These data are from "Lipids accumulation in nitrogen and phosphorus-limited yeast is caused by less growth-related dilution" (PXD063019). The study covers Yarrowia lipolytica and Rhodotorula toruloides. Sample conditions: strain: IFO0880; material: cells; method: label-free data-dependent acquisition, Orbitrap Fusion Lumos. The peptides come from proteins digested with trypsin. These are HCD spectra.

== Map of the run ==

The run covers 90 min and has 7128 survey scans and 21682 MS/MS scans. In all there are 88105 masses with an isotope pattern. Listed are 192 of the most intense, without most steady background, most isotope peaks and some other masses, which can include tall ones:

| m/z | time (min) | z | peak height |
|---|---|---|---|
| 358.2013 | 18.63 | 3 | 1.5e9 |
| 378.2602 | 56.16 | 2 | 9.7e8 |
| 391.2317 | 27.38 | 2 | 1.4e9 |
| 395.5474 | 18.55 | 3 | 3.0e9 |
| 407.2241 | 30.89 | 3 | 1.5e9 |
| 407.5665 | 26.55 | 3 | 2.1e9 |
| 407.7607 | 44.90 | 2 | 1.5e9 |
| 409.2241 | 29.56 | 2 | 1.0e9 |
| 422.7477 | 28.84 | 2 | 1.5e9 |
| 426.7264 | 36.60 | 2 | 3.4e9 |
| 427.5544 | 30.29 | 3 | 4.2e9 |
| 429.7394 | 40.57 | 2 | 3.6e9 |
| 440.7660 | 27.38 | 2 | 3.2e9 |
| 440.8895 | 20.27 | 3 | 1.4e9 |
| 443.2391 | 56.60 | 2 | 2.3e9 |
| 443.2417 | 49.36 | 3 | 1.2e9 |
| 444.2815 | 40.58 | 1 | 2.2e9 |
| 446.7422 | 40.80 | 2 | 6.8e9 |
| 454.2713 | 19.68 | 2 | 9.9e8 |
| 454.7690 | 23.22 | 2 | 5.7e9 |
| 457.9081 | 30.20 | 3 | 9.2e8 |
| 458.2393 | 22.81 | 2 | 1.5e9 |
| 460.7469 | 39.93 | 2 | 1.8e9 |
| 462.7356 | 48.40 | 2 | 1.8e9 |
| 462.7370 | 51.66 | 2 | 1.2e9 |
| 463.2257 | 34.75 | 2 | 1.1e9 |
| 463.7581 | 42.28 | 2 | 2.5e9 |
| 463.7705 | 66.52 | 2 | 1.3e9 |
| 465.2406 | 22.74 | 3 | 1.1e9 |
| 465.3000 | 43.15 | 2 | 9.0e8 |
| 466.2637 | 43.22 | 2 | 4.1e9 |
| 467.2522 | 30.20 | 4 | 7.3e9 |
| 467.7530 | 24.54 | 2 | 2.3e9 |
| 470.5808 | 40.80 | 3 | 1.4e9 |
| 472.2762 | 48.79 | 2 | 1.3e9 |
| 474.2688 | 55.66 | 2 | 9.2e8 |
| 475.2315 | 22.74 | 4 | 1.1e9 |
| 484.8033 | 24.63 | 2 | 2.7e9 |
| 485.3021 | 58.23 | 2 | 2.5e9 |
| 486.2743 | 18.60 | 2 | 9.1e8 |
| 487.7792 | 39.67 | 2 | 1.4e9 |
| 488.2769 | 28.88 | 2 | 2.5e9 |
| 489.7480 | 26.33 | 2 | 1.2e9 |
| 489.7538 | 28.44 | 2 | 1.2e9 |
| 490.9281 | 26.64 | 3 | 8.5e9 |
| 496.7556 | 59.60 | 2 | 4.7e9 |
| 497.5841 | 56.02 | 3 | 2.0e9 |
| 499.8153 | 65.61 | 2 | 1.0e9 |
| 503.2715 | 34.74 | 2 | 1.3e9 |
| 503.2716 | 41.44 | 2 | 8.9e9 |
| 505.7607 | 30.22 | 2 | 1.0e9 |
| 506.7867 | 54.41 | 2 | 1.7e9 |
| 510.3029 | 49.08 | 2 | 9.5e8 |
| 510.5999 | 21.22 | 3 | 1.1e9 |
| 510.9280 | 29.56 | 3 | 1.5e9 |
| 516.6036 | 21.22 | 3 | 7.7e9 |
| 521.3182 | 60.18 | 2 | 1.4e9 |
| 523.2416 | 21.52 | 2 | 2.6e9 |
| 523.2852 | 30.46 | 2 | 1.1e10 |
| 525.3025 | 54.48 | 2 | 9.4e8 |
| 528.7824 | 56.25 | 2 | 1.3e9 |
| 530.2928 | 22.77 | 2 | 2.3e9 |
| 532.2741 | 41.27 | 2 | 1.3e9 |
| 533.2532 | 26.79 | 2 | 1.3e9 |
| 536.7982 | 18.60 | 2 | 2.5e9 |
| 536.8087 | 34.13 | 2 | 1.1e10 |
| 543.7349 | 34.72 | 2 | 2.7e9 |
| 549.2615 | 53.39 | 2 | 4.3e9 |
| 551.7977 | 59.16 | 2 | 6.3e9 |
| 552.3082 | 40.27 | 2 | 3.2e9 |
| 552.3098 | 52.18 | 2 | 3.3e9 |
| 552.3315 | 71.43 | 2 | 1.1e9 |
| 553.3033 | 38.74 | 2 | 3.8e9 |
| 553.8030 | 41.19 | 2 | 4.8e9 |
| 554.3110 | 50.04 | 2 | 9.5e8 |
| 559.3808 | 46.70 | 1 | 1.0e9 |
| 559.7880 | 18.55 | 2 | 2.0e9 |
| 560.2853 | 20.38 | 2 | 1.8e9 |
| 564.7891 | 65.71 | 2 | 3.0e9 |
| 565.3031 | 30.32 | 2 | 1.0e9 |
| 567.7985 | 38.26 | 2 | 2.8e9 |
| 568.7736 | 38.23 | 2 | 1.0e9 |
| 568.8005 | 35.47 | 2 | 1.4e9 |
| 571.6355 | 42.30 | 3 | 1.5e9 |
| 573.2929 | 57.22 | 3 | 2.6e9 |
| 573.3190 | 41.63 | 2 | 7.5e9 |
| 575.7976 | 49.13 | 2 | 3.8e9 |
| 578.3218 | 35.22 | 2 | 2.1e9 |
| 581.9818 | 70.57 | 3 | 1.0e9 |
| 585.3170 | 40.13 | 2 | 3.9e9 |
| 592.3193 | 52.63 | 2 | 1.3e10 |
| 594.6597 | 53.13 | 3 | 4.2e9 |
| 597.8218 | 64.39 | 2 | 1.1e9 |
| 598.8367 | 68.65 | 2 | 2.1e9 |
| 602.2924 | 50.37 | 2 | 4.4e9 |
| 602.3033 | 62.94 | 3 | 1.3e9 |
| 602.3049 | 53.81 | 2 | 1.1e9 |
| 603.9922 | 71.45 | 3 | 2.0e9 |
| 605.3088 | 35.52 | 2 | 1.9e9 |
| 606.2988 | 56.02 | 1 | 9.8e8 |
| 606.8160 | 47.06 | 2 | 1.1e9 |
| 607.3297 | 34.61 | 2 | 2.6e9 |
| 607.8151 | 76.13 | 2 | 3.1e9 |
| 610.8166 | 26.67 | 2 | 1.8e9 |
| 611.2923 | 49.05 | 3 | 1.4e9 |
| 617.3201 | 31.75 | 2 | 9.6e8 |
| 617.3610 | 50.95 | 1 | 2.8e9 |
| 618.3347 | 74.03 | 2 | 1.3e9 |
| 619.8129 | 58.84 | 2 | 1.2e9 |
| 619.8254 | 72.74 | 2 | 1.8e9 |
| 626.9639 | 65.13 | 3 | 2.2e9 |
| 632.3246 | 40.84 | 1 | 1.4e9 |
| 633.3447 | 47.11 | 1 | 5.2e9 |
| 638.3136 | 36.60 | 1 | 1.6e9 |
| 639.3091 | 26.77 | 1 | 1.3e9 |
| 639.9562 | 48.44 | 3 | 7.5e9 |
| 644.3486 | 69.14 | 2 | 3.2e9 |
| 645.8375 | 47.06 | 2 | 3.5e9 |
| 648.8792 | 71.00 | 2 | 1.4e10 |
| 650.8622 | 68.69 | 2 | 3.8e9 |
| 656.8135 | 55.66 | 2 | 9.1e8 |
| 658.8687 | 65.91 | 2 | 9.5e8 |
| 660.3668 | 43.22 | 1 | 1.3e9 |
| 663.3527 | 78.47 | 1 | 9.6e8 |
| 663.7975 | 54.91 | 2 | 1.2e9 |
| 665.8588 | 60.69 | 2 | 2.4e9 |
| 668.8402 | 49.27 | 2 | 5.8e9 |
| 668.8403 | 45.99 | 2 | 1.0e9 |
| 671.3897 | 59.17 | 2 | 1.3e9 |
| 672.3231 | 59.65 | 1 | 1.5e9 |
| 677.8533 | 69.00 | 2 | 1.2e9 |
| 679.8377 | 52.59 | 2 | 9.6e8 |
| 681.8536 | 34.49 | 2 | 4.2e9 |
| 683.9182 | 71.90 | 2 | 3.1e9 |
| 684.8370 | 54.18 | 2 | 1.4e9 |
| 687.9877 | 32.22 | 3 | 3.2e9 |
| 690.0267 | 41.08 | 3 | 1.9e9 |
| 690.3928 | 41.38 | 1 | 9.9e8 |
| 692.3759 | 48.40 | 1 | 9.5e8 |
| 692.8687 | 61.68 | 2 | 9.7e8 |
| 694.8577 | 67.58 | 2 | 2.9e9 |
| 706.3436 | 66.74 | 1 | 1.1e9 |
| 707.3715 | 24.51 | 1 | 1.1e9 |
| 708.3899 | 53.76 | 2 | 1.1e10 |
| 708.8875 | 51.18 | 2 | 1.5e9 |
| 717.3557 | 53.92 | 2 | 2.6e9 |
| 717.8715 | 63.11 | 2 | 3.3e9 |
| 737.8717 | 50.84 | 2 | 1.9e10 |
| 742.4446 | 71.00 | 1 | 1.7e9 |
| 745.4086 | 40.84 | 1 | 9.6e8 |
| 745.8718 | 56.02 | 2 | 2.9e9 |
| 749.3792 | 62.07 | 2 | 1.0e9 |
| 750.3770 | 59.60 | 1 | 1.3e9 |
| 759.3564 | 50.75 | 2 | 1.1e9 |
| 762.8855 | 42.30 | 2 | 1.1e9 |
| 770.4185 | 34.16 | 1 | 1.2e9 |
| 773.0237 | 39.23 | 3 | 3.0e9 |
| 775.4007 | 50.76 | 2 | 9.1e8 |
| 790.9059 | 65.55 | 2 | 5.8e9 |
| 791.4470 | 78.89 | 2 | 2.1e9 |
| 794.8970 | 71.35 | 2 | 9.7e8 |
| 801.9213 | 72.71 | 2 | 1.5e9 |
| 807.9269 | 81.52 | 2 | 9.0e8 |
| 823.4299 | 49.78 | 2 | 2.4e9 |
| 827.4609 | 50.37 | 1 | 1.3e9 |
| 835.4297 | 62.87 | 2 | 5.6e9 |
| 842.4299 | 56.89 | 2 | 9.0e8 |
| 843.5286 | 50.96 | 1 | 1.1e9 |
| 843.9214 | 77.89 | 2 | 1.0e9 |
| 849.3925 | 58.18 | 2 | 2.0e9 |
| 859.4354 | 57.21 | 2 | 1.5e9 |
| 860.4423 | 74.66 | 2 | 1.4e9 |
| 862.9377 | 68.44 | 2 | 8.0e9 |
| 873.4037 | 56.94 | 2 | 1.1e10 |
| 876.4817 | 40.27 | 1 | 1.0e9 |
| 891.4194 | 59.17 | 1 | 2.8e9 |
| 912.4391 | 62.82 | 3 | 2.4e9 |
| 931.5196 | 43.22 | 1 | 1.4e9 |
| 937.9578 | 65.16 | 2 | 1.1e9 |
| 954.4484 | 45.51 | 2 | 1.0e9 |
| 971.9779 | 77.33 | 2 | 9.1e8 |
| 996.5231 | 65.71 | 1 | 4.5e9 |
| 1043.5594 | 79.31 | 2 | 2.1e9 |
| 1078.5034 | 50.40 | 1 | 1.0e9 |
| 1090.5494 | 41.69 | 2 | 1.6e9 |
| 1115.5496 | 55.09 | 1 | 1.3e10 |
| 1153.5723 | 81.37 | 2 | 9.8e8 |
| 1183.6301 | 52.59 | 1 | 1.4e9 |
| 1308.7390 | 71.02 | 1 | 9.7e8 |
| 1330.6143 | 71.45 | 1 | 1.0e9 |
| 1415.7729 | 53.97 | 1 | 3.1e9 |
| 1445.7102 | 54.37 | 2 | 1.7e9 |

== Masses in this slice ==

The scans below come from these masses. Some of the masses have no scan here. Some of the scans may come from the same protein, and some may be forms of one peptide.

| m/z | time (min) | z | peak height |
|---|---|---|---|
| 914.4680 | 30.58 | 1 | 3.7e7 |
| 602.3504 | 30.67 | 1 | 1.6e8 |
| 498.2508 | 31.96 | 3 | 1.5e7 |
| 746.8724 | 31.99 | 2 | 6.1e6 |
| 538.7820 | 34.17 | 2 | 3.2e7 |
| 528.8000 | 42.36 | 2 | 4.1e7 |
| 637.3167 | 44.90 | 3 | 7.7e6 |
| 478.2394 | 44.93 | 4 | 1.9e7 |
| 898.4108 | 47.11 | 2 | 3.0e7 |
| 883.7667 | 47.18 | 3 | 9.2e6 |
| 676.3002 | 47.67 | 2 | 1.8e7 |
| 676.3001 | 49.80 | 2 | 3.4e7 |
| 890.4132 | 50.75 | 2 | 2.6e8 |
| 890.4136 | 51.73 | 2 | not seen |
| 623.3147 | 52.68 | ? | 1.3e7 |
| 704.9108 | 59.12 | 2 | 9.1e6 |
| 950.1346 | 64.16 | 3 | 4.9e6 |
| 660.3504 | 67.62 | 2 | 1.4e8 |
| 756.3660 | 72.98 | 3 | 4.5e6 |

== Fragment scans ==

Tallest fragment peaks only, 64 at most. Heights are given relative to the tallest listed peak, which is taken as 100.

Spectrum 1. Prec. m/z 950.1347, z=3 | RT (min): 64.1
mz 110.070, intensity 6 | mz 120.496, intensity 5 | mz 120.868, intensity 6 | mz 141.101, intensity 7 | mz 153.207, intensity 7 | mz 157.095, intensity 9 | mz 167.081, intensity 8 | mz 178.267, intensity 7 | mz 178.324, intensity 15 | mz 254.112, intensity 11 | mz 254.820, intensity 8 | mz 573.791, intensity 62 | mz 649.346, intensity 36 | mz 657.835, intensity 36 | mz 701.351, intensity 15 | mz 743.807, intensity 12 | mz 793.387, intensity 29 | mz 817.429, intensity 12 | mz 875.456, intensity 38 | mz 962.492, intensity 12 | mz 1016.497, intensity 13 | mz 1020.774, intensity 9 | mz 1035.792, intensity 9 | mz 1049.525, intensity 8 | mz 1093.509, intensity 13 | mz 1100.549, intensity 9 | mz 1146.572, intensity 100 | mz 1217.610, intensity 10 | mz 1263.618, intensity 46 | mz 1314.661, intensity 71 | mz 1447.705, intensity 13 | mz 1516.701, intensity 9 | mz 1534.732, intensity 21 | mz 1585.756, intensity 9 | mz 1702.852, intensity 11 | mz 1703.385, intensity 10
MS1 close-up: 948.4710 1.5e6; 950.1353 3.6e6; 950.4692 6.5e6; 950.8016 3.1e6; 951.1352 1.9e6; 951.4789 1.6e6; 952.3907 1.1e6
Hits: {"GIPMHIPAPAYDPSSPAPSSPSIASSSAR": 0.90}
Marked peaks:
y9	875.456
y10	962.492
y11	1049.525
y12	1146.572
y12 2+	573.791
y13	1217.610
y14	1314.661
y14 2+	657.835
y15 2+	701.351
y17	1585.756
y17 2+	793.387
y21 2+	1016.497
b6	649.346
b8	817.429
b12	1263.618
b14	1447.705
b15	1534.732
b15-H2O	1516.701
imm. H	110.070

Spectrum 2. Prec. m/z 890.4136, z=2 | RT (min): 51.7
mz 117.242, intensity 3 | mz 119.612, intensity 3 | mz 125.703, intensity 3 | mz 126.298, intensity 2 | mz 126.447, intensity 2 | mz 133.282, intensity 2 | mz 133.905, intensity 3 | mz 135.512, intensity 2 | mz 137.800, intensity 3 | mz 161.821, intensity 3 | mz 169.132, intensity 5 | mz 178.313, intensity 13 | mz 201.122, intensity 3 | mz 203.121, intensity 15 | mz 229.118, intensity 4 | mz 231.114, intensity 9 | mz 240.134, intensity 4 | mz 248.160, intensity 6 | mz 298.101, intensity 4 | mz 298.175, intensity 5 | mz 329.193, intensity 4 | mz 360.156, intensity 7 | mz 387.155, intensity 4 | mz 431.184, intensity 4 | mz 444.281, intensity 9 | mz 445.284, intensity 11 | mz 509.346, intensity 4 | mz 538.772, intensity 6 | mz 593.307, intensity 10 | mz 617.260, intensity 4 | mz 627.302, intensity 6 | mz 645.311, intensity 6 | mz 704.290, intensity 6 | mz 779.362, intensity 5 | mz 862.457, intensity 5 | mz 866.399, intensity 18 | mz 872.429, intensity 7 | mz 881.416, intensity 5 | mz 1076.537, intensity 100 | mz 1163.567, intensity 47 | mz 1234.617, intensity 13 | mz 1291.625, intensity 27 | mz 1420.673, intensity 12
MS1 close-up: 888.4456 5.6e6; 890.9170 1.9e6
Hits: {"MVEEGASPLSADYTGPR": 0.99}
Marked peaks:
y3	329.193
y5	593.307
y7	779.362
y8	866.399
y10	1076.537
y10 2+	538.772
y11	1163.567
y12	1234.617
y13	1291.625
y14	1420.673
b2	231.114
b3	360.156
b6	617.260
b7	704.290
a2	203.121
prec-H2O 2+	881.416
internal-LS	201.122
internal-VE	229.118
internal-SPL	298.175

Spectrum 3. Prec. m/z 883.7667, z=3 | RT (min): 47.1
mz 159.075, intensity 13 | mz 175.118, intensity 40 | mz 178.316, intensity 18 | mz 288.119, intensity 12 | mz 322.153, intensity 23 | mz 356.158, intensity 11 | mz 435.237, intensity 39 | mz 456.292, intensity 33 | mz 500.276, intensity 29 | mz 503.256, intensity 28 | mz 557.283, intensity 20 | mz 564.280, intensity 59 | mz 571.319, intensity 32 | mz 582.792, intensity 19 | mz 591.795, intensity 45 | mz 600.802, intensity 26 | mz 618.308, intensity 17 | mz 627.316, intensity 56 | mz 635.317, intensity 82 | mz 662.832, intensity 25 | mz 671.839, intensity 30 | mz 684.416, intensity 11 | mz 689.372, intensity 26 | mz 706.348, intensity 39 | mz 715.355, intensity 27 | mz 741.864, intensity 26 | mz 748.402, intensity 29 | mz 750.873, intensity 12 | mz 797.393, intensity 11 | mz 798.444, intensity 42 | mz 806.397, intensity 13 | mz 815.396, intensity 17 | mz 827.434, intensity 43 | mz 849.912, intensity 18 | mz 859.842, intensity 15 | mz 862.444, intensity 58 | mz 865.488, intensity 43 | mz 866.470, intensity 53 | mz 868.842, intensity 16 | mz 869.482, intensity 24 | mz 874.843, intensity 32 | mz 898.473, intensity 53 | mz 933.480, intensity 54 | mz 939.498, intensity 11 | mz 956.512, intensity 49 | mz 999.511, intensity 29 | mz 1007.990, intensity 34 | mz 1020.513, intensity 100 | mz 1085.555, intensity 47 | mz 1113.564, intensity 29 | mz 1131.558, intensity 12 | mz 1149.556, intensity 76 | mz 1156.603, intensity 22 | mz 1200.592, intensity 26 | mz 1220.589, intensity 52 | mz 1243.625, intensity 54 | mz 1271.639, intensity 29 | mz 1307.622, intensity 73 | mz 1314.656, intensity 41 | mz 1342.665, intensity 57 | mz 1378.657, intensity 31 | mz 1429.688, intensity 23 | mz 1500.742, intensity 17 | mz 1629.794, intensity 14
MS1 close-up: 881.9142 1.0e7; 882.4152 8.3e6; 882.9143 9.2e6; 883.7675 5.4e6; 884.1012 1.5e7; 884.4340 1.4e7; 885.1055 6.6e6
Hits: {"TSGTRPGGIATGGSAASAESANLAEIM[Oxidation]R": 0.99}
Marked peaks:
y1	175.118
y2	322.153
y3	435.237
y4	564.280
y5	635.317
y6	748.402
y7	862.444
y8	933.480
y9	1020.513
y10	1149.556
y11	1220.589
y12	1307.622
y13	1378.657
b5	503.256
b9	827.434
b10	898.473
b11	999.511
b13	1113.564
b13 2+	557.283
b14	1200.592
b14 2+	600.802
b15	1271.639
b16	1342.665
b16 2+	671.839
b17	1429.688
b17 2+	715.355
b18	1500.742
b18 2+	750.873
b19	1629.794
b19 2+	815.396
b23 2+	1007.990
y5-CH4SO	571.319
y7-CH4SO	798.444
y8-CH4SO	869.482
y9-CH4SO	956.512
y10-CH4SO	1085.555
y12-CH4SO	1243.625
y13-CH4SO	1314.656
b14-H2O 2+	591.795
b15-H2O 2+	627.316
b16-H2O 2+	662.832
b17-H2O 2+	706.348
b18-H2O 2+	741.864
b19-H2O 2+	806.397
b20-H2O 2+	849.912
internal-GT	159.075
internal-SAE	288.119

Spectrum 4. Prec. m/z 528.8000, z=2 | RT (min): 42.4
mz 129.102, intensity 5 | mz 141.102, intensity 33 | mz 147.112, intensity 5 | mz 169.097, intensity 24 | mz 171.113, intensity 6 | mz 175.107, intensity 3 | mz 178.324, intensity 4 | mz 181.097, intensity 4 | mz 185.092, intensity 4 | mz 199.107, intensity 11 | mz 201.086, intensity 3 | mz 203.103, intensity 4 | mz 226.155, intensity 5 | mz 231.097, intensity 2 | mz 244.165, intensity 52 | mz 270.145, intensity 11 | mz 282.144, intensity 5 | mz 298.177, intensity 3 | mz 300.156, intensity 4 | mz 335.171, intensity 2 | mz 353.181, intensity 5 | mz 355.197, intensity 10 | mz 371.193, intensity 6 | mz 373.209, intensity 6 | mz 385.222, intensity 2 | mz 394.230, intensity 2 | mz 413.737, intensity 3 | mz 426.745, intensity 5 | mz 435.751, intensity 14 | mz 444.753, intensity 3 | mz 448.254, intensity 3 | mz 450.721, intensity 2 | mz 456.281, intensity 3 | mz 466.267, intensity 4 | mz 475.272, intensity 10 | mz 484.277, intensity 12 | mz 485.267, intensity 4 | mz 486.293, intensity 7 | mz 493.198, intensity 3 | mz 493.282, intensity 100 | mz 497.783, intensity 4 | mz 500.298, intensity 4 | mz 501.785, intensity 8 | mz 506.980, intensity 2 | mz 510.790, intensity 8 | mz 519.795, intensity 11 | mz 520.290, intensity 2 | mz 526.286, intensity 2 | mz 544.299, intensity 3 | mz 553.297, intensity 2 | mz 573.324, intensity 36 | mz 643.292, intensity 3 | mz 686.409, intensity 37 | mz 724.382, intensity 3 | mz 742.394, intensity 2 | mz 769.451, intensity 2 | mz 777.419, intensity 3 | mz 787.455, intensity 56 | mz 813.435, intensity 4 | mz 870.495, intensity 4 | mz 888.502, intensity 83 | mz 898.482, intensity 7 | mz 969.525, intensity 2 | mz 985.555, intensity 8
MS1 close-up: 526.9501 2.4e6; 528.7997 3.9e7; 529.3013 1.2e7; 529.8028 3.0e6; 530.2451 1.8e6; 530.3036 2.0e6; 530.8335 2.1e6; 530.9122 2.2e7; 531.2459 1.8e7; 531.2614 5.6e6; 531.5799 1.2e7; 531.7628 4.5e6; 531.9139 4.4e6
Hits: {"APTTLSIEPK": 0.99}
Marked peaks:
y1	147.112
y2	244.165
y3	373.209
y4	486.293
y5	573.324
y6	686.409
y7	787.455
y7 2+	394.230
y8	888.502
y8 2+	444.753
y9	985.555
y9 2+	493.282
b2	169.097
b3	270.145
b4	371.193
b5	484.277
b8	813.435
y1-H2O	129.102
y2-H2O	226.155
y3-H2O	355.197
y7-H2O	769.451
y7-H2O 2+	385.222
y8-H2O	870.495
y8-H2O 2+	435.751
b4-H2O	353.181
b5-H2O	466.267
b6-H2O	553.297
a2	141.102
a5	456.281
prec-H2O 2+	519.795
prec-NH3 2+	520.290
internal-PT-CO	171.113
internal-TT-CO	175.107
internal-PT-H2O	181.097
internal-TT-H2O	185.092
internal-PT	199.107
internal-TT	203.103
internal-PTT-H2O	282.144
internal-PTT	300.156

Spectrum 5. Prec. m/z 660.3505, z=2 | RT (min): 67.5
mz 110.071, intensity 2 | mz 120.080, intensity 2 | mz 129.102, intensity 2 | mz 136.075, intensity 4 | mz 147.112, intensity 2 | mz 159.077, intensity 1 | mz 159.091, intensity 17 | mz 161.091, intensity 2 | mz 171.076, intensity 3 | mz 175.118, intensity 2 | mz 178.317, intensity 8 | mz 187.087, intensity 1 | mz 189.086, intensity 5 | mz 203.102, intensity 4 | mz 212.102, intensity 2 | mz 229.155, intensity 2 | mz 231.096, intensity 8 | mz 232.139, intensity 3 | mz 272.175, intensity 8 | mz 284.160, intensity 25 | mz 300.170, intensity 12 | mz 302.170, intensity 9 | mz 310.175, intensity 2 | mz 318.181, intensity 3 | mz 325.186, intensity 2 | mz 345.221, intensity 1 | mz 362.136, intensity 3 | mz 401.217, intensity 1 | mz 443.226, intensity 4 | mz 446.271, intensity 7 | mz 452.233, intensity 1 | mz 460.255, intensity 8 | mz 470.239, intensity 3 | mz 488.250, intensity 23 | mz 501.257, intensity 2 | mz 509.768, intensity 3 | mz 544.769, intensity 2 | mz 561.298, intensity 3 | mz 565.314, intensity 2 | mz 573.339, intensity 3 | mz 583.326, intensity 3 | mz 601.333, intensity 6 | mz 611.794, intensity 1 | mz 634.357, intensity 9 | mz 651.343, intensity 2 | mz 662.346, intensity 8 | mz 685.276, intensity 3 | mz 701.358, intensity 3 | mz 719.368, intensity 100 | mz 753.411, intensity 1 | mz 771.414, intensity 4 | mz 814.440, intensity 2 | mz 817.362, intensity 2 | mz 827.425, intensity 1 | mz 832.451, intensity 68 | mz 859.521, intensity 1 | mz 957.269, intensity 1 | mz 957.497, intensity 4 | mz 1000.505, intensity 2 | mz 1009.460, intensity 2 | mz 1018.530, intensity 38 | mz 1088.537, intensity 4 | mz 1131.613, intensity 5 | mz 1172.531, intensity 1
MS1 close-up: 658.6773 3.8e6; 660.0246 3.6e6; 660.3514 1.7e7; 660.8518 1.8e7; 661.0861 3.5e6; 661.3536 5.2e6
Hits: {"STLWIGTDTLGR": 0.99}
Marked peaks:
y1	175.118
y2	232.139
y3	345.221
y4	446.271
y5	561.298
y6	662.346
y7	719.368
y8	832.451
y9	1018.530
y9 2+	509.768
y10	1131.613
b2	189.086
b3	302.170
b4	488.250
b5	601.333
y7-H2O	701.358
y8-H2O	814.440
y9-NH3 2+	501.257
b2-H2O	171.076
b3-H2O	284.160
b4-H2O	470.239
b5-H2O	583.326
a2	161.091
a4	460.255
a5	573.339
prec-H2O 2+	651.343
internal-GT	159.077
internal-LW-CO	272.175
internal-LW	300.170
internal-TLW	401.217
imm. W	159.091

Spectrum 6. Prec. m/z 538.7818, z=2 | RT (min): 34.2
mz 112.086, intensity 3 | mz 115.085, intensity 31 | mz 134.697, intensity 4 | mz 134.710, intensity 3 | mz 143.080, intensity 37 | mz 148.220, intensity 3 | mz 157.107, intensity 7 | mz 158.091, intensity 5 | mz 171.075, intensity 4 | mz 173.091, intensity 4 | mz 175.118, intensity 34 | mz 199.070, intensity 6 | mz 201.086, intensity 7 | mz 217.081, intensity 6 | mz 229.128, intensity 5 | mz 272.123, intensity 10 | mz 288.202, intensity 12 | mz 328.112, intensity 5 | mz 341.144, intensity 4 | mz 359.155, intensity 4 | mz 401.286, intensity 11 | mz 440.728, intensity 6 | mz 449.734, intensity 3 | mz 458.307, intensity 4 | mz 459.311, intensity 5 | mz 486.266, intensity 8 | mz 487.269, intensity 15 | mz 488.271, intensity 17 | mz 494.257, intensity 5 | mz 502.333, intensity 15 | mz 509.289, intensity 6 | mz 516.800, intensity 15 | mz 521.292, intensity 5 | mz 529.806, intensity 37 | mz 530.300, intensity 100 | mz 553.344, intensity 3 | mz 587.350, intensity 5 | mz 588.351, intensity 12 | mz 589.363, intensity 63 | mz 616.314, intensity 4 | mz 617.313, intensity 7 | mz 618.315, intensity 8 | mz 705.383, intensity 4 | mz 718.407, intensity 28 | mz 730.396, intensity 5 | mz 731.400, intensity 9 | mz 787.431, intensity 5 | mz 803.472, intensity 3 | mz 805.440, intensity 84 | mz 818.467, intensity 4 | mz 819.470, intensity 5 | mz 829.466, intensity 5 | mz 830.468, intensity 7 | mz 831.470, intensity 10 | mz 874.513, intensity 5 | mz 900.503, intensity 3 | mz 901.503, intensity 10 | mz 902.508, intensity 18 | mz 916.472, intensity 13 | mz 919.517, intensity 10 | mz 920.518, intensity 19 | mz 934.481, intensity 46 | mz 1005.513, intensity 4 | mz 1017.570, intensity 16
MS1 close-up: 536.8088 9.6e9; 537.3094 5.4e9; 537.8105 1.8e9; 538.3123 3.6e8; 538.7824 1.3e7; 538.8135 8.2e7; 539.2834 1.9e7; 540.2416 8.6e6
Hits: {"AAESESTLLR": 0.99}
Marked peaks:
y1	175.118
y2	288.202
y3	401.286
y4	502.333
y5	589.363
y6	718.407
y7	805.440
y8	934.481
y9	1005.513
b2	143.080
b3	272.123
b4	359.155
y1-H2O	157.107
y1-NH3	158.091
y7-H2O	787.431
y8-H2O	916.472
y9-H2O 2+	494.257
b4-H2O	341.144
a2	115.085
internal-AE-CO	173.091
internal-ES-H2O	199.070
internal-AE	201.086
internal-ES	217.081
imm. R-NH3	112.086

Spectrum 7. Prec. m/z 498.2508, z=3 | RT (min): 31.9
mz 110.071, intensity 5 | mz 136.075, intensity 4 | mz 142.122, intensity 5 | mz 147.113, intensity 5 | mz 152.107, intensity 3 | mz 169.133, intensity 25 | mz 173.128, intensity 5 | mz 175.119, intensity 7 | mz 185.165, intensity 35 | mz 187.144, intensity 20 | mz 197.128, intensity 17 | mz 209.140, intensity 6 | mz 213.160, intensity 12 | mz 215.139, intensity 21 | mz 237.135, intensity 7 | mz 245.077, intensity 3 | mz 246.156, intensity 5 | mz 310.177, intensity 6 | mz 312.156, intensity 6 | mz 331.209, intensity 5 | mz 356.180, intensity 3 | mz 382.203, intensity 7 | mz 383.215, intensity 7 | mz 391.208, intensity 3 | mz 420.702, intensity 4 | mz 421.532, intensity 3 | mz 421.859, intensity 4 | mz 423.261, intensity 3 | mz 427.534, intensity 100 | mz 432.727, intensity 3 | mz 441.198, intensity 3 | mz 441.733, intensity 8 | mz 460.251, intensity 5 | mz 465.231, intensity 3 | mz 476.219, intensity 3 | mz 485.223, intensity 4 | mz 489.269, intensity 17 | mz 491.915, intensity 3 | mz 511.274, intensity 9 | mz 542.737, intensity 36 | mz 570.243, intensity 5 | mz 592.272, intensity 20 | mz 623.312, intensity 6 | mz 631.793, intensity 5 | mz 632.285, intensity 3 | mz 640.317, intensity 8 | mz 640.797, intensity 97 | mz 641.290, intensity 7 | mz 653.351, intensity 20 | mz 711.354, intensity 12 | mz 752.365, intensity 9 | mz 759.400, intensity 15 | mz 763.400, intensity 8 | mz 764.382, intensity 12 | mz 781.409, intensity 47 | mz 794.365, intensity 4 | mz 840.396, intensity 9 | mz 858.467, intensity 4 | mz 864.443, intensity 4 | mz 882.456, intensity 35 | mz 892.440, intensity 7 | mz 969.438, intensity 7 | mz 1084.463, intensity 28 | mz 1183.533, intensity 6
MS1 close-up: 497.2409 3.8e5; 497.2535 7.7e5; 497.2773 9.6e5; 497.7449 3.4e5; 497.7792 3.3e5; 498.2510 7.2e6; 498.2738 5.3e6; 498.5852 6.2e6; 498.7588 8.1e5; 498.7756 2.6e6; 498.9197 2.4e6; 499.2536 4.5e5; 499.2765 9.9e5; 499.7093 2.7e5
Hits: {"VLPVDEEAEQHAR": 0.99}
Marked peaks:
y1	175.119
y2	246.156
y3	383.215
y4	511.274
y5	640.317
y6	711.354
y6 2+	356.180
y7	840.396
y7 2+	420.702
y8	969.438
y8 2+	485.223
y9	1084.463
y9 2+	542.737
y10	1183.533
y10 2+	592.272
y11 2+	640.797
y11 3+	427.534
y12 3+	465.231
b2	213.160
b6	653.351
y8-H2O 2+	476.219
y11-H2O 2+	631.793
y11-NH3 2+	632.285
b7-H2O	764.382
a2	185.165
internal-PV-CO	169.133
internal-PV	197.128
internal-DE	245.077
internal-PVD	312.156
internal-PVDE	441.198
internal-PVDEE	570.243
imm. H	110.071

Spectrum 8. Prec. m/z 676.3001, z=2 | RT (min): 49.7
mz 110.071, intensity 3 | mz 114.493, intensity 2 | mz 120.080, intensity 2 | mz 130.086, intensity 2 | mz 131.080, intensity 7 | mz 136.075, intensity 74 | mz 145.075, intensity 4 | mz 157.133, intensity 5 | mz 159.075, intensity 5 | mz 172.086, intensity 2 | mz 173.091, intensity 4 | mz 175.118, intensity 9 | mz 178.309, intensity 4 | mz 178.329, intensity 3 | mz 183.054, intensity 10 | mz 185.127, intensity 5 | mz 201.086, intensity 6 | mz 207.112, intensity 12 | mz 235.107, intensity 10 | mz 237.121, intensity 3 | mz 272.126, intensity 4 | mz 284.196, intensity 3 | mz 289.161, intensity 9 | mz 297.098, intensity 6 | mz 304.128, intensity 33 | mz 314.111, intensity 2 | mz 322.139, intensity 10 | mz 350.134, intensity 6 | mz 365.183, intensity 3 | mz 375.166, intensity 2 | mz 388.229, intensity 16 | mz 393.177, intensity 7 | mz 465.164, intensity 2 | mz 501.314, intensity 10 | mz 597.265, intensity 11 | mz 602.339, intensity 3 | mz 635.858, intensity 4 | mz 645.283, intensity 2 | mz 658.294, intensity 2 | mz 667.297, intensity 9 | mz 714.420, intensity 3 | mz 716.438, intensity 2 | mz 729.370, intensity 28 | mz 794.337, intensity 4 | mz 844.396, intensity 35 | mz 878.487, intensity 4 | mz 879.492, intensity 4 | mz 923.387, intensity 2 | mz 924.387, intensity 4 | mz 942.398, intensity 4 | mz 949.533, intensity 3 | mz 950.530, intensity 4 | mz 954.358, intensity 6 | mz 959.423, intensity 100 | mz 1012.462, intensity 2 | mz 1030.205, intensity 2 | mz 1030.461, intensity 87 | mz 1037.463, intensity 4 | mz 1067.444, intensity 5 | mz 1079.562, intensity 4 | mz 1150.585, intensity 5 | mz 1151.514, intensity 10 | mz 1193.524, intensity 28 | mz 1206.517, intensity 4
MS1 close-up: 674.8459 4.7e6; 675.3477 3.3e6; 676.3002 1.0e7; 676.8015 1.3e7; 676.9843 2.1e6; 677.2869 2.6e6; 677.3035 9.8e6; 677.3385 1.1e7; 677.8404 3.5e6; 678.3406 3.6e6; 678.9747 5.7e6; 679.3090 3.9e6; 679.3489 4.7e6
Hits: {"GTYADDC[Nethylmaleimide]IVNR": 0.85, "GTYADDC[Nethylmaleimide]LVNR": 0.10}
These differ only by I and L, which have the same mass.
Marked peaks for the first candidate:
y1	175.118
y2	289.161
y3	388.229
y4	501.314
y5	729.370
y6	844.396
y7	959.423
y8	1030.461
y9	1193.524
y9 2+	597.265
b2	159.075
b3	322.139
b4	393.177
y7-NH3	942.398
b3-H2O	304.128
b4-H2O	375.166
a2	131.080
a4	365.183
prec-H2O 2+	667.297
internal-YA-CO	207.112
internal-YA	235.107
internal-YAD	350.134
internal-YADD	465.164
imm. Y	136.075

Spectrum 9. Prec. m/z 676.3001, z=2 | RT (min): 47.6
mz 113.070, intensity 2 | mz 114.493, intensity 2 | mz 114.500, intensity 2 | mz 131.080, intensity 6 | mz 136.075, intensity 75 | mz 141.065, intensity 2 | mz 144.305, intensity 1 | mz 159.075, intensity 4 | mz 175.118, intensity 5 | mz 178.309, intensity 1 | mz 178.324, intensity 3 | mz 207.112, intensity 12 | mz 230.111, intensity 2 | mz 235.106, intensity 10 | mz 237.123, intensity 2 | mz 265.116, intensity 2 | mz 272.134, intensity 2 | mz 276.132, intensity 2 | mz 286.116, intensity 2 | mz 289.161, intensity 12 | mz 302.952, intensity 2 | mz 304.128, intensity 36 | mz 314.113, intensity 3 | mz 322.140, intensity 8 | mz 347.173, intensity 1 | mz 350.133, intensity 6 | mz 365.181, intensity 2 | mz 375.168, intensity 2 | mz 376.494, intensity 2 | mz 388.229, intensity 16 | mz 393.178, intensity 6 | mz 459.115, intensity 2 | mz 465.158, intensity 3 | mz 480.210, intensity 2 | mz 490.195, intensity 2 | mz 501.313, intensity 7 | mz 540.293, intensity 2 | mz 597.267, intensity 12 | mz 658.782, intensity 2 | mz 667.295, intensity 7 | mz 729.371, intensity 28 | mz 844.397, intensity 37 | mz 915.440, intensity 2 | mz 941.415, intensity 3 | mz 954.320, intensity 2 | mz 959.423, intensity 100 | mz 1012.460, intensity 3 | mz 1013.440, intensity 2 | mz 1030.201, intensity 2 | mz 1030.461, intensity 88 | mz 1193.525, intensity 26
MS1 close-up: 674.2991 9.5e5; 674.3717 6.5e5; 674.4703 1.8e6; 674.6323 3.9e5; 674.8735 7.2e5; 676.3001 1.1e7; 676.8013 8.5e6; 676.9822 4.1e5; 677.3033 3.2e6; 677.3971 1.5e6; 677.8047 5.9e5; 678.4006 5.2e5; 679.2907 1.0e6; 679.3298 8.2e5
Same precursor as scan 8, but 2 min earlier. Recurring here: scan 8's y3, y4, y5, y6, y7, y8, y9 and y9 2+.
Hits: {"GTYADDC[Nethylmaleimide]IVNR": 0.85, "GTYADDC[Nethylmaleimide]LVNR": 0.10}
These differ only by I and L, which have the same mass.
Marked peaks for the first candidate:
y1	175.118
y2	289.161
y3	388.229
y4	501.313
y5	729.371
y6	844.397
y7	959.423
y7 2+	480.210
y8	1030.461
y9	1193.525
y9 2+	597.267
b2	159.075
b3	322.140
b4	393.178
y2-NH3	272.134
y7-H2O	941.415
y8-H2O	1012.460
y8-NH3	1013.440
b2-H2O	141.065
b3-H2O	304.128
b4-H2O	375.168
b5-H2O	490.195
a2	131.080
a4	365.181
prec-H2O 2+	667.295
internal-YA-CO	207.112
internal-YA	235.106
internal-TY-CO	237.123
internal-TY	265.116
internal-YAD	350.133
internal-DDC[Nethylmaleimide]	459.115
internal-YADD	465.158
imm. Y	136.075

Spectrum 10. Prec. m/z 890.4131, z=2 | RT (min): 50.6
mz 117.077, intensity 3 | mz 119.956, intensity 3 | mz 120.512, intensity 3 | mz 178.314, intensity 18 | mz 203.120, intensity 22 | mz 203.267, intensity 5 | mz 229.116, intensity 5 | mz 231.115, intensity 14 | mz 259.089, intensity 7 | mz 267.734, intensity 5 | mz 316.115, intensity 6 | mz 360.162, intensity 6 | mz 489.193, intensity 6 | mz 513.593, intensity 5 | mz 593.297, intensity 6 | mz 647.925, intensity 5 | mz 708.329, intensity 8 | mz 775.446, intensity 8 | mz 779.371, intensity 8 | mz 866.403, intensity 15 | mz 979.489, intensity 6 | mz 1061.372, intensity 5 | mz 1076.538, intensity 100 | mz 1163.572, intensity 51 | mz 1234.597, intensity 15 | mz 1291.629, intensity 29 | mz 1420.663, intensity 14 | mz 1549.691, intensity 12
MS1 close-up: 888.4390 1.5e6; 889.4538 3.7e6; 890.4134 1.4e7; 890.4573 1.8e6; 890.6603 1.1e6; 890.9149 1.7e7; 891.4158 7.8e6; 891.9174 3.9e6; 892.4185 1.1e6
The same precursor as scan 2. Recurring here: scan 2's y5, y7, y8, y10, y11, y12, y13 and y14.
Hits: {"MVEEGASPLSADYTGPR": 0.99}
Marked peaks:
y5	593.297
y6	708.329
y7	779.371
y8	866.403
y9	979.489
y10	1076.538
y11	1163.572
y12	1234.597
y13	1291.629
y14	1420.663
y15	1549.691
b2	231.115
b3	360.162
b4	489.193
a2	203.120
internal-VE	229.116
internal-EEG	316.115

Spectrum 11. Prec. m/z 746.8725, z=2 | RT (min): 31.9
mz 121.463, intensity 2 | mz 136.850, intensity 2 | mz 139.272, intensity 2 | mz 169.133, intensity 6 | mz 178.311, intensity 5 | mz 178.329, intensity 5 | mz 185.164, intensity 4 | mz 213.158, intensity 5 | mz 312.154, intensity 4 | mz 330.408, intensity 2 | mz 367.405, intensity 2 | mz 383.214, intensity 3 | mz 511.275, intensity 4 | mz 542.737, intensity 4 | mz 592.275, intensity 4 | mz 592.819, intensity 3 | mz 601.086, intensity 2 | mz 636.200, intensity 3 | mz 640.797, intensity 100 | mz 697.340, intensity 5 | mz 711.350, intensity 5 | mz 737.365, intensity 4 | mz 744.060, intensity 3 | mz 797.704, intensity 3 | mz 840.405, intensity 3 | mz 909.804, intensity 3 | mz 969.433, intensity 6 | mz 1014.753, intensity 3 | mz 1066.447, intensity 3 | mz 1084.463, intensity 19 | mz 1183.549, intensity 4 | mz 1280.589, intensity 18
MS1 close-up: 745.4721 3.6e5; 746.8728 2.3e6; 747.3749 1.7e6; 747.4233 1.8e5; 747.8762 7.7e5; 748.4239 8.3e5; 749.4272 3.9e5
Same neutral mass as scan 7, in a different charge state and at about the same time. Recurring here: scan 7's y6, y7, y8, y9, y9 2+, y10, y10 2+ and y11 2+.
Hits: {"VLPVDEEAEQHAR": 0.99}
Marked peaks:
y3	383.214
y4	511.275
y6	711.350
y7	840.405
y8	969.433
y9	1084.463
y9 2+	542.737
y10	1183.549
y10 2+	592.275
y11	1280.589
y11 2+	640.797
y12 2+	697.340
b2	213.158
y9-H2O	1066.447
a2	185.164
internal-PVD	312.154

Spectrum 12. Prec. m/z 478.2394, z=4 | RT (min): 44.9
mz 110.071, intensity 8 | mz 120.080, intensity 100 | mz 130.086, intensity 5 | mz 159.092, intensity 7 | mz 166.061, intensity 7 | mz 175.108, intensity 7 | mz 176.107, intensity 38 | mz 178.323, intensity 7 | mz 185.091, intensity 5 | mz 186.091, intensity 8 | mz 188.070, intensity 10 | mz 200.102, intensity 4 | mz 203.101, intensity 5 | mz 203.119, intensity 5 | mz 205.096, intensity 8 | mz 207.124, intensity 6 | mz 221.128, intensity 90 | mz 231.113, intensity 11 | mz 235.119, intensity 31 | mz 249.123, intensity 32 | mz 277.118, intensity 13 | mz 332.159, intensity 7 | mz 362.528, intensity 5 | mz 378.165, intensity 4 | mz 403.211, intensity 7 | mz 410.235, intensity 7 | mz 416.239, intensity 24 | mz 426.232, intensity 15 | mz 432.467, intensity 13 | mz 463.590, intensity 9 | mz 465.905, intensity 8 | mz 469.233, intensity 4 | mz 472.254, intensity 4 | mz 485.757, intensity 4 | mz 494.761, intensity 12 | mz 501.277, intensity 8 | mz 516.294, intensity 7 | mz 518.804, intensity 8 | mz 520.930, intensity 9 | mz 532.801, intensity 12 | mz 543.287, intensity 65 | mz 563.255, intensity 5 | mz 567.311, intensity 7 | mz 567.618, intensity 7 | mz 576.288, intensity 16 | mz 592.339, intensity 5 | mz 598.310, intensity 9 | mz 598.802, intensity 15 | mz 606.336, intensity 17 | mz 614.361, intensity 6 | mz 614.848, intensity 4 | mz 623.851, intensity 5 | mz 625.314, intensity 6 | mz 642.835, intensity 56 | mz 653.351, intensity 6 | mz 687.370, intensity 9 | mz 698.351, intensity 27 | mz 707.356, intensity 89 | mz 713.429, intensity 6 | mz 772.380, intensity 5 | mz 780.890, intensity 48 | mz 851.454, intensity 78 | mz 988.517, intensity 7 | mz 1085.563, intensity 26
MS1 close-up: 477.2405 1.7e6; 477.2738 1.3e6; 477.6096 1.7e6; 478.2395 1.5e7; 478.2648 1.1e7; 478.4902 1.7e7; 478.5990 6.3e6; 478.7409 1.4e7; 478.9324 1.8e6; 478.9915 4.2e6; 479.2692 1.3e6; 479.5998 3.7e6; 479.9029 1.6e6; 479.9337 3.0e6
Hits: {"FTTFEAQPHPTHIRPM": 0.99}
Marked peaks:
y3	403.211
y4	516.294
y5	653.351
y7	851.454
y7 2+	426.232
y8	988.517
y8 2+	494.761
y9	1085.563
y9 2+	543.287
y9 3+	362.528
y11 2+	642.835
y12 2+	707.356
y13 2+	780.890
y13 3+	520.930
b2	249.123
y8-H2O 2+	485.757
y10-H2O 2+	598.310
y10-NH3 2+	598.802
y12-H2O 2+	698.351
y13-NH3 2+	772.380
b2-H2O	231.113
b3-H2O	332.159
a2	221.128
internal-TT-CO	175.108
internal-TT-H2O	185.091
internal-AQ	200.102
internal-TT	203.101
internal-PH-CO	207.124
internal-PH	235.119
internal-FE	277.118
internal-TFE	378.165
imm. H	110.071
imm. F	120.080

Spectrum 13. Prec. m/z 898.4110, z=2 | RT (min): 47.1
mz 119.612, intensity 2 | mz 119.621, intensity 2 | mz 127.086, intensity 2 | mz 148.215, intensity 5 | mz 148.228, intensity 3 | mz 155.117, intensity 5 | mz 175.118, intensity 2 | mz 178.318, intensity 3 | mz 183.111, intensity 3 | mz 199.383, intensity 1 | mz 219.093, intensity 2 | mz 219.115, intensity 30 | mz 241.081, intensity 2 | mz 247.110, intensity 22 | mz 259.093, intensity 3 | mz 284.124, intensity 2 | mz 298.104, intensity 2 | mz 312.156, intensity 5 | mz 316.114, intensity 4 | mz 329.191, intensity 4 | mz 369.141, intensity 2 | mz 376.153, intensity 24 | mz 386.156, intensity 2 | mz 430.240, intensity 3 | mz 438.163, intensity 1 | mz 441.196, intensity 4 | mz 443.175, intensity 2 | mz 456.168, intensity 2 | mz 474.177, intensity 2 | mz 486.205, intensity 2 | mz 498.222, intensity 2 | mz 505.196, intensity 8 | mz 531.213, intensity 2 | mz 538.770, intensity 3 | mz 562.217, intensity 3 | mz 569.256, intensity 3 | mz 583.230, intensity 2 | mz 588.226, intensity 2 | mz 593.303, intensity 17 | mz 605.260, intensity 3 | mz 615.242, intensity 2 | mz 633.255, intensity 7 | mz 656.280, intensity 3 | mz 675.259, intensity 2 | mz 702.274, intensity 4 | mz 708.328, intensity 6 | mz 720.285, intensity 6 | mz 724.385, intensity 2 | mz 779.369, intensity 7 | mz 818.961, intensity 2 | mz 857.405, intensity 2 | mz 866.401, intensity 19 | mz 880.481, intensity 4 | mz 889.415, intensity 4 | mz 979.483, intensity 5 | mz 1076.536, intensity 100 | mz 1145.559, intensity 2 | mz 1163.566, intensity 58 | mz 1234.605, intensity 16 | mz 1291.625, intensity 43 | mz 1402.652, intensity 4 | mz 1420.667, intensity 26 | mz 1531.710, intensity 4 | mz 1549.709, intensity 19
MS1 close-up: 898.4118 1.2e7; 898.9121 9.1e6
Compared with scan 2, the neutral mass is about 15.99 Da heavier. Recurring here: scan 2's y7, y8, y10, y10 2+, y11, y12, y13 and y14. Moved by the same mass: scan 2's b2 to 247.110, b3 to 376.153, b6 to 633.255, b7 to 720.285.
Hits: {"M[Oxidation]VEEGASPLSADYTGPR": 0.99}
Marked peaks:
y1	175.118
y3	329.191
y4	430.240
y5	593.303
y6	708.328
y7	779.369
y8	866.401
y9	979.483
y10	1076.536
y10 2+	538.770
y11	1163.566
y12	1234.605
y13	1291.625
y14	1420.667
y15	1549.709
b2	247.110
b3	376.153
b4	505.196
b5	562.217
b6	633.255
b7	720.285
y11-H2O	1145.559
y14-H2O	1402.652
y15-H2O	1531.710
b2-CH4SO	183.111
b3-CH4SO	312.156
b4-CH4SO	441.196
b5-CH4SO	498.222
b6-CH4SO	569.256
b6-H2O	615.242
b7-H2O	702.274
a2	219.115
a6	605.260
internal-EE-H2O	241.081
internal-EE	259.093
internal-EEG-H2O	298.104
internal-EEG	316.114

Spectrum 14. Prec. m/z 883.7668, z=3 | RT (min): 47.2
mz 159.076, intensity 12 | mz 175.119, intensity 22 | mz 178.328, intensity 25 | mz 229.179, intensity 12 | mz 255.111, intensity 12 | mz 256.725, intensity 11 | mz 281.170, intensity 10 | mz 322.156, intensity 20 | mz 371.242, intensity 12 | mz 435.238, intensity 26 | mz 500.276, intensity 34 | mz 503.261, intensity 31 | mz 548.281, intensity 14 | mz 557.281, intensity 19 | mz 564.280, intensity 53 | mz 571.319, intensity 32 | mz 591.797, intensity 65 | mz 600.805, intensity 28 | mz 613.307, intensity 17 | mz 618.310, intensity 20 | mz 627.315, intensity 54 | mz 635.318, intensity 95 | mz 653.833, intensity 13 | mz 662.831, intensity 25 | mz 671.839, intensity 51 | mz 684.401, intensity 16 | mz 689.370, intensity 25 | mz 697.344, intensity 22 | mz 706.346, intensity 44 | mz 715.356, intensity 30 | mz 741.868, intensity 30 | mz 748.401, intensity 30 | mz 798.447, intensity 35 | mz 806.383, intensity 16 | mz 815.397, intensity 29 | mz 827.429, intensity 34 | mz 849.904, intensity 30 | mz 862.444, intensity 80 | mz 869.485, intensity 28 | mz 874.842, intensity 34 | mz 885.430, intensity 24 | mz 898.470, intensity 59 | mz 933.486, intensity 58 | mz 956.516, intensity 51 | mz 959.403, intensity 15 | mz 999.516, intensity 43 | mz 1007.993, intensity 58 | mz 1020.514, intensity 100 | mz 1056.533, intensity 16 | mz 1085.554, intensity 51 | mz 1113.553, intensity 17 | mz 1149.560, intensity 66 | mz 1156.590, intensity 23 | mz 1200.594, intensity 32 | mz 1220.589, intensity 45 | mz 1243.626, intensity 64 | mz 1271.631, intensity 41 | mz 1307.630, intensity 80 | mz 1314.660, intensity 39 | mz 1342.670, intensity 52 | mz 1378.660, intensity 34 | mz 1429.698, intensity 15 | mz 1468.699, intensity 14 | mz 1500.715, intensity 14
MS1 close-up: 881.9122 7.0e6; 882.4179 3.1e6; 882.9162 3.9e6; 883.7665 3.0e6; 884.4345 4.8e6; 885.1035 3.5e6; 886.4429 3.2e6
The same precursor as scan 3 and at about the same time. Shared peaks include scan 3's y6, y7, y8, y9, y10, y11, y12 and y13.
Hits: {"TSGTRPGGIATGGSAASAESANLAEIM[Oxidation]R": 0.99}
Marked peaks:
y1	175.119
y2	322.156
y3	435.238
y4	564.280
y5	635.318
y6	748.401
y7	862.444
y8	933.486
y9	1020.514
y10	1149.560
y11	1220.589
y12	1307.630
y13	1378.660
b5	503.261
b9	827.429
b10	898.470
b11	999.516
b12	1056.533
b13	1113.553
b13 2+	557.281
b14	1200.594
b14 2+	600.805
b15	1271.631
b16	1342.670
b16 2+	671.839
b17	1429.698
b17 2+	715.356
b18	1500.715
b19 2+	815.397
b23 2+	1007.993
y3-CH4SO	371.242
y5-CH4SO	571.319
y6-CH4SO	684.401
y7-CH4SO	798.447
y8-CH4SO	869.485
y9-CH4SO	956.516
y10-CH4SO	1085.554
y11-CH4SO	1156.590
y12-CH4SO	1243.626
y13-CH4SO	1314.660
b13-H2O 2+	548.281
b14-H2O 2+	591.797
b15-H2O 2+	627.315
b16-H2O 2+	662.831
b17-H2O 2+	706.346
b18-H2O 2+	741.868
b19-H2O 2+	806.383
b20-H2O 2+	849.904
b21-H2O 2+	885.430
internal-GT	159.076

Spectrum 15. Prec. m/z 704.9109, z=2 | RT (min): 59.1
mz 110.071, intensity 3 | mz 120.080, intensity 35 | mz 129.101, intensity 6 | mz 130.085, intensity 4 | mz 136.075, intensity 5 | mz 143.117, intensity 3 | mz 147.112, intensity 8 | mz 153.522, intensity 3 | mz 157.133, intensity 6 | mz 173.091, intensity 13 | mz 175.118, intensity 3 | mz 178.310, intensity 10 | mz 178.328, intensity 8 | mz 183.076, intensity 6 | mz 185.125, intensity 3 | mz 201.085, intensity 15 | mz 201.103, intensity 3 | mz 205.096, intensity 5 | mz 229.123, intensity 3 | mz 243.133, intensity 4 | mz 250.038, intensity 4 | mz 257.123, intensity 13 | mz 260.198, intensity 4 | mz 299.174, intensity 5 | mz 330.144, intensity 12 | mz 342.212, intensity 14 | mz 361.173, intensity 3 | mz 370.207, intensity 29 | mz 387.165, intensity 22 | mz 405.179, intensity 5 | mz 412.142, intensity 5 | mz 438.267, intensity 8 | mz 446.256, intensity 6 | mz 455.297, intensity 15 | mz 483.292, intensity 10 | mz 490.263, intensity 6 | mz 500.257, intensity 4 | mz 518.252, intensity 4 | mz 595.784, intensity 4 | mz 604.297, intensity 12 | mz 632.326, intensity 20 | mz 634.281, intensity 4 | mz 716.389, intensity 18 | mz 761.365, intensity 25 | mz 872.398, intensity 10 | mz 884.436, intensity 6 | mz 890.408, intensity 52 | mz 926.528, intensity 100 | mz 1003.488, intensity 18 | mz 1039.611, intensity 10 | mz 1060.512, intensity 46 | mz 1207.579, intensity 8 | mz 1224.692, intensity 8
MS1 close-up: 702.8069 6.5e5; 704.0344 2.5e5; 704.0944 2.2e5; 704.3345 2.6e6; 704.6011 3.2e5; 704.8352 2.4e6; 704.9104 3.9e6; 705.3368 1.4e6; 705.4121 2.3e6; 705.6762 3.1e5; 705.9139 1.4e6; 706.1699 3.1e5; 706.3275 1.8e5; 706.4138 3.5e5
Hits: {"AIGGAIPLPSGTVQK": 0.90}
Marked peaks:
y1	147.112
y7	716.389
y9	926.528
y10	1039.611
y13	1224.692
b2	185.125
b4	299.174
b5	370.207
b6	483.292
y1-H2O	129.101
y1-NH3	130.085
a2	157.133
a5	342.212
a6	455.297

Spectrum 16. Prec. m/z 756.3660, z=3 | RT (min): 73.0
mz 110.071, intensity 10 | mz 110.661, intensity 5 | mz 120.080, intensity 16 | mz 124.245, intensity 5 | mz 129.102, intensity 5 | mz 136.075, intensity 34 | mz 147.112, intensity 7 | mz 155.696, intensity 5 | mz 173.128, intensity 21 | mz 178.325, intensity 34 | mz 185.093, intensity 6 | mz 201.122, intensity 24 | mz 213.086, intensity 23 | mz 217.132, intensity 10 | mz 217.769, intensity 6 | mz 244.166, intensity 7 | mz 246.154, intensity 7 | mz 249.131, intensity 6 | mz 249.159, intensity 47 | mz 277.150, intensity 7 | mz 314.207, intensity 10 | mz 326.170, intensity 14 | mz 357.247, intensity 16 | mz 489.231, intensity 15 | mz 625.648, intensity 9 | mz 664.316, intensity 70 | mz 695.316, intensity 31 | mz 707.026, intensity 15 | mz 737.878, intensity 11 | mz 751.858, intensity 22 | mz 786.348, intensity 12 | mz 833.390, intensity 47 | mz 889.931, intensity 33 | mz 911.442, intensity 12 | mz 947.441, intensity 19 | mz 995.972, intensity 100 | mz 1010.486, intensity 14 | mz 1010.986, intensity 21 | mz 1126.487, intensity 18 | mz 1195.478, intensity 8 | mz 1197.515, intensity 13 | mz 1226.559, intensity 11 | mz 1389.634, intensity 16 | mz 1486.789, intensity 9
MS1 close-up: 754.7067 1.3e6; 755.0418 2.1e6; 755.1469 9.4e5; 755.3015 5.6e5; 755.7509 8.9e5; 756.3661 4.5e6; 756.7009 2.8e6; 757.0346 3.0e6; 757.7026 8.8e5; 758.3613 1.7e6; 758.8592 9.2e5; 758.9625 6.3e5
Hits: {"YIPDIYIYTDVYRGEDSGK": 0.99}
Marked peaks:
y1	147.112
y9	1010.486
y11	1226.559
y12	1389.634
y12 2+	695.316
y13 2+	751.858
y14 2+	833.390
y15 2+	889.931
y16 2+	947.441
y17 2+	995.972
y17 3+	664.316
b2	277.150
b4	489.231
y1-H2O	129.102
a2	249.159
internal-PD-CO	185.093
internal-PD	213.086
internal-IPD	326.170
imm. Y	136.075

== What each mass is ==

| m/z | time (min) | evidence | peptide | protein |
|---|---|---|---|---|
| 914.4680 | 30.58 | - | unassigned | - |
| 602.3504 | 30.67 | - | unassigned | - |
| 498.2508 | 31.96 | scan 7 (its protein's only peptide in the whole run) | VLPVDEEAEQHAR | Protein YAE1 (A0A061B0L6) (rests on one peptide) |
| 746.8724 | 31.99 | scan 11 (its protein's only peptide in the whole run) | VLPVDEEAEQHAR | Protein YAE1 (A0A061B0L6) (rests on one peptide) |
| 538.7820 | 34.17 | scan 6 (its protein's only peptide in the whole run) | AAESESTLLR | Sodium/hydrogen exchanger family-domain containing protein (A0A2T0A7U1) (rests on one peptide) |
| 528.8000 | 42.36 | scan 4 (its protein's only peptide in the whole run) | APTTLSIEPK | BY PROTMAP: gi|647399367|emb|CDR43988.1| RHTO0S08e09032g1_1 [Rhodosporidium toruloides] (A0A0K3CJ42) (rests on one peptide) |
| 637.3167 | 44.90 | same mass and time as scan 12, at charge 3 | FTTFEAQPHPTHIRPM | Serine/threonine-protein phosphatase (A0A0K3CIF2) |
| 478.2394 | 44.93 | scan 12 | FTTFEAQPHPTHIRPM | Serine/threonine-protein phosphatase (A0A0K3CIF2) |
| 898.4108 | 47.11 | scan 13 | M[Oxidation]VEEGASPLSADYTGPR | Serine/threonine-protein phosphatase (A0A0K3CIF2) |
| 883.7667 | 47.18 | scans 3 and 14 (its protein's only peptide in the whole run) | TSGTRPGGIATGGSAASAESANLAEIM[Oxidation]R | Golgi phosphoprotein 3 family protein (A0A511KIX2) (rests on one peptide) |
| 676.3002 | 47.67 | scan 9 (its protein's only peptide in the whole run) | GTYADDC[Nethylmaleimide]IVNR | RHTO0S05e07206g1_1 (A0A061B186) (rests on one peptide) |
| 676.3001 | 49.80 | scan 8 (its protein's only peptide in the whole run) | GTYADDC[Nethylmaleimide]IVNR | RHTO0S05e07206g1_1 (A0A061B186) (rests on one peptide) |
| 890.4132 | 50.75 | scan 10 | MVEEGASPLSADYTGPR | Serine/threonine-protein phosphatase (A0A0K3CIF2) |
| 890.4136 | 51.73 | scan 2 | MVEEGASPLSADYTGPR | Serine/threonine-protein phosphatase (A0A0K3CIF2) |
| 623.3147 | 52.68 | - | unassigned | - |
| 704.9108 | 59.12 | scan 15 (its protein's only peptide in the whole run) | AIGGAIPLPSGTVQK | BY PROTMAP: gi|472586959|gb|EMS24458.1| vacuolar protein sorting protein DigA [Rhodosporidium toruloides NP11] gi|647394857|emb|CDR36091.1| RHTO0S01e14070g1_1 [Rhodosporidium toruloides] (A0A0K3CGV2) (rests on one peptide) |
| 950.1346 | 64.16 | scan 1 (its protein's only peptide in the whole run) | GIPMHIPAPAYDPSSPAPSSPSIASSSAR | Uncharacterized protein (A0A2T0A8Q9) (rests on one peptide) |
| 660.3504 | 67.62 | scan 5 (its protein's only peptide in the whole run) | STLWIGTDTLGR | NAD(P)-binding domain-containing protein (A0A0K3CF23) (rests on one peptide) |
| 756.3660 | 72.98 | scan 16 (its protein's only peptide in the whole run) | YIPDIYIYTDVYRGEDSGK | Uncharacterized protein (A0A0K3CH61) (rests on one peptide) |

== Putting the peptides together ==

- Scans 2, 10, 12 and 13: 2 peptides of Serine/threonine-protein phosphatase (FGENESH: predicted gene_8.454, A0A0K3CIF2). These scans cover residues 212-228 and 545-560 of its 571 residues.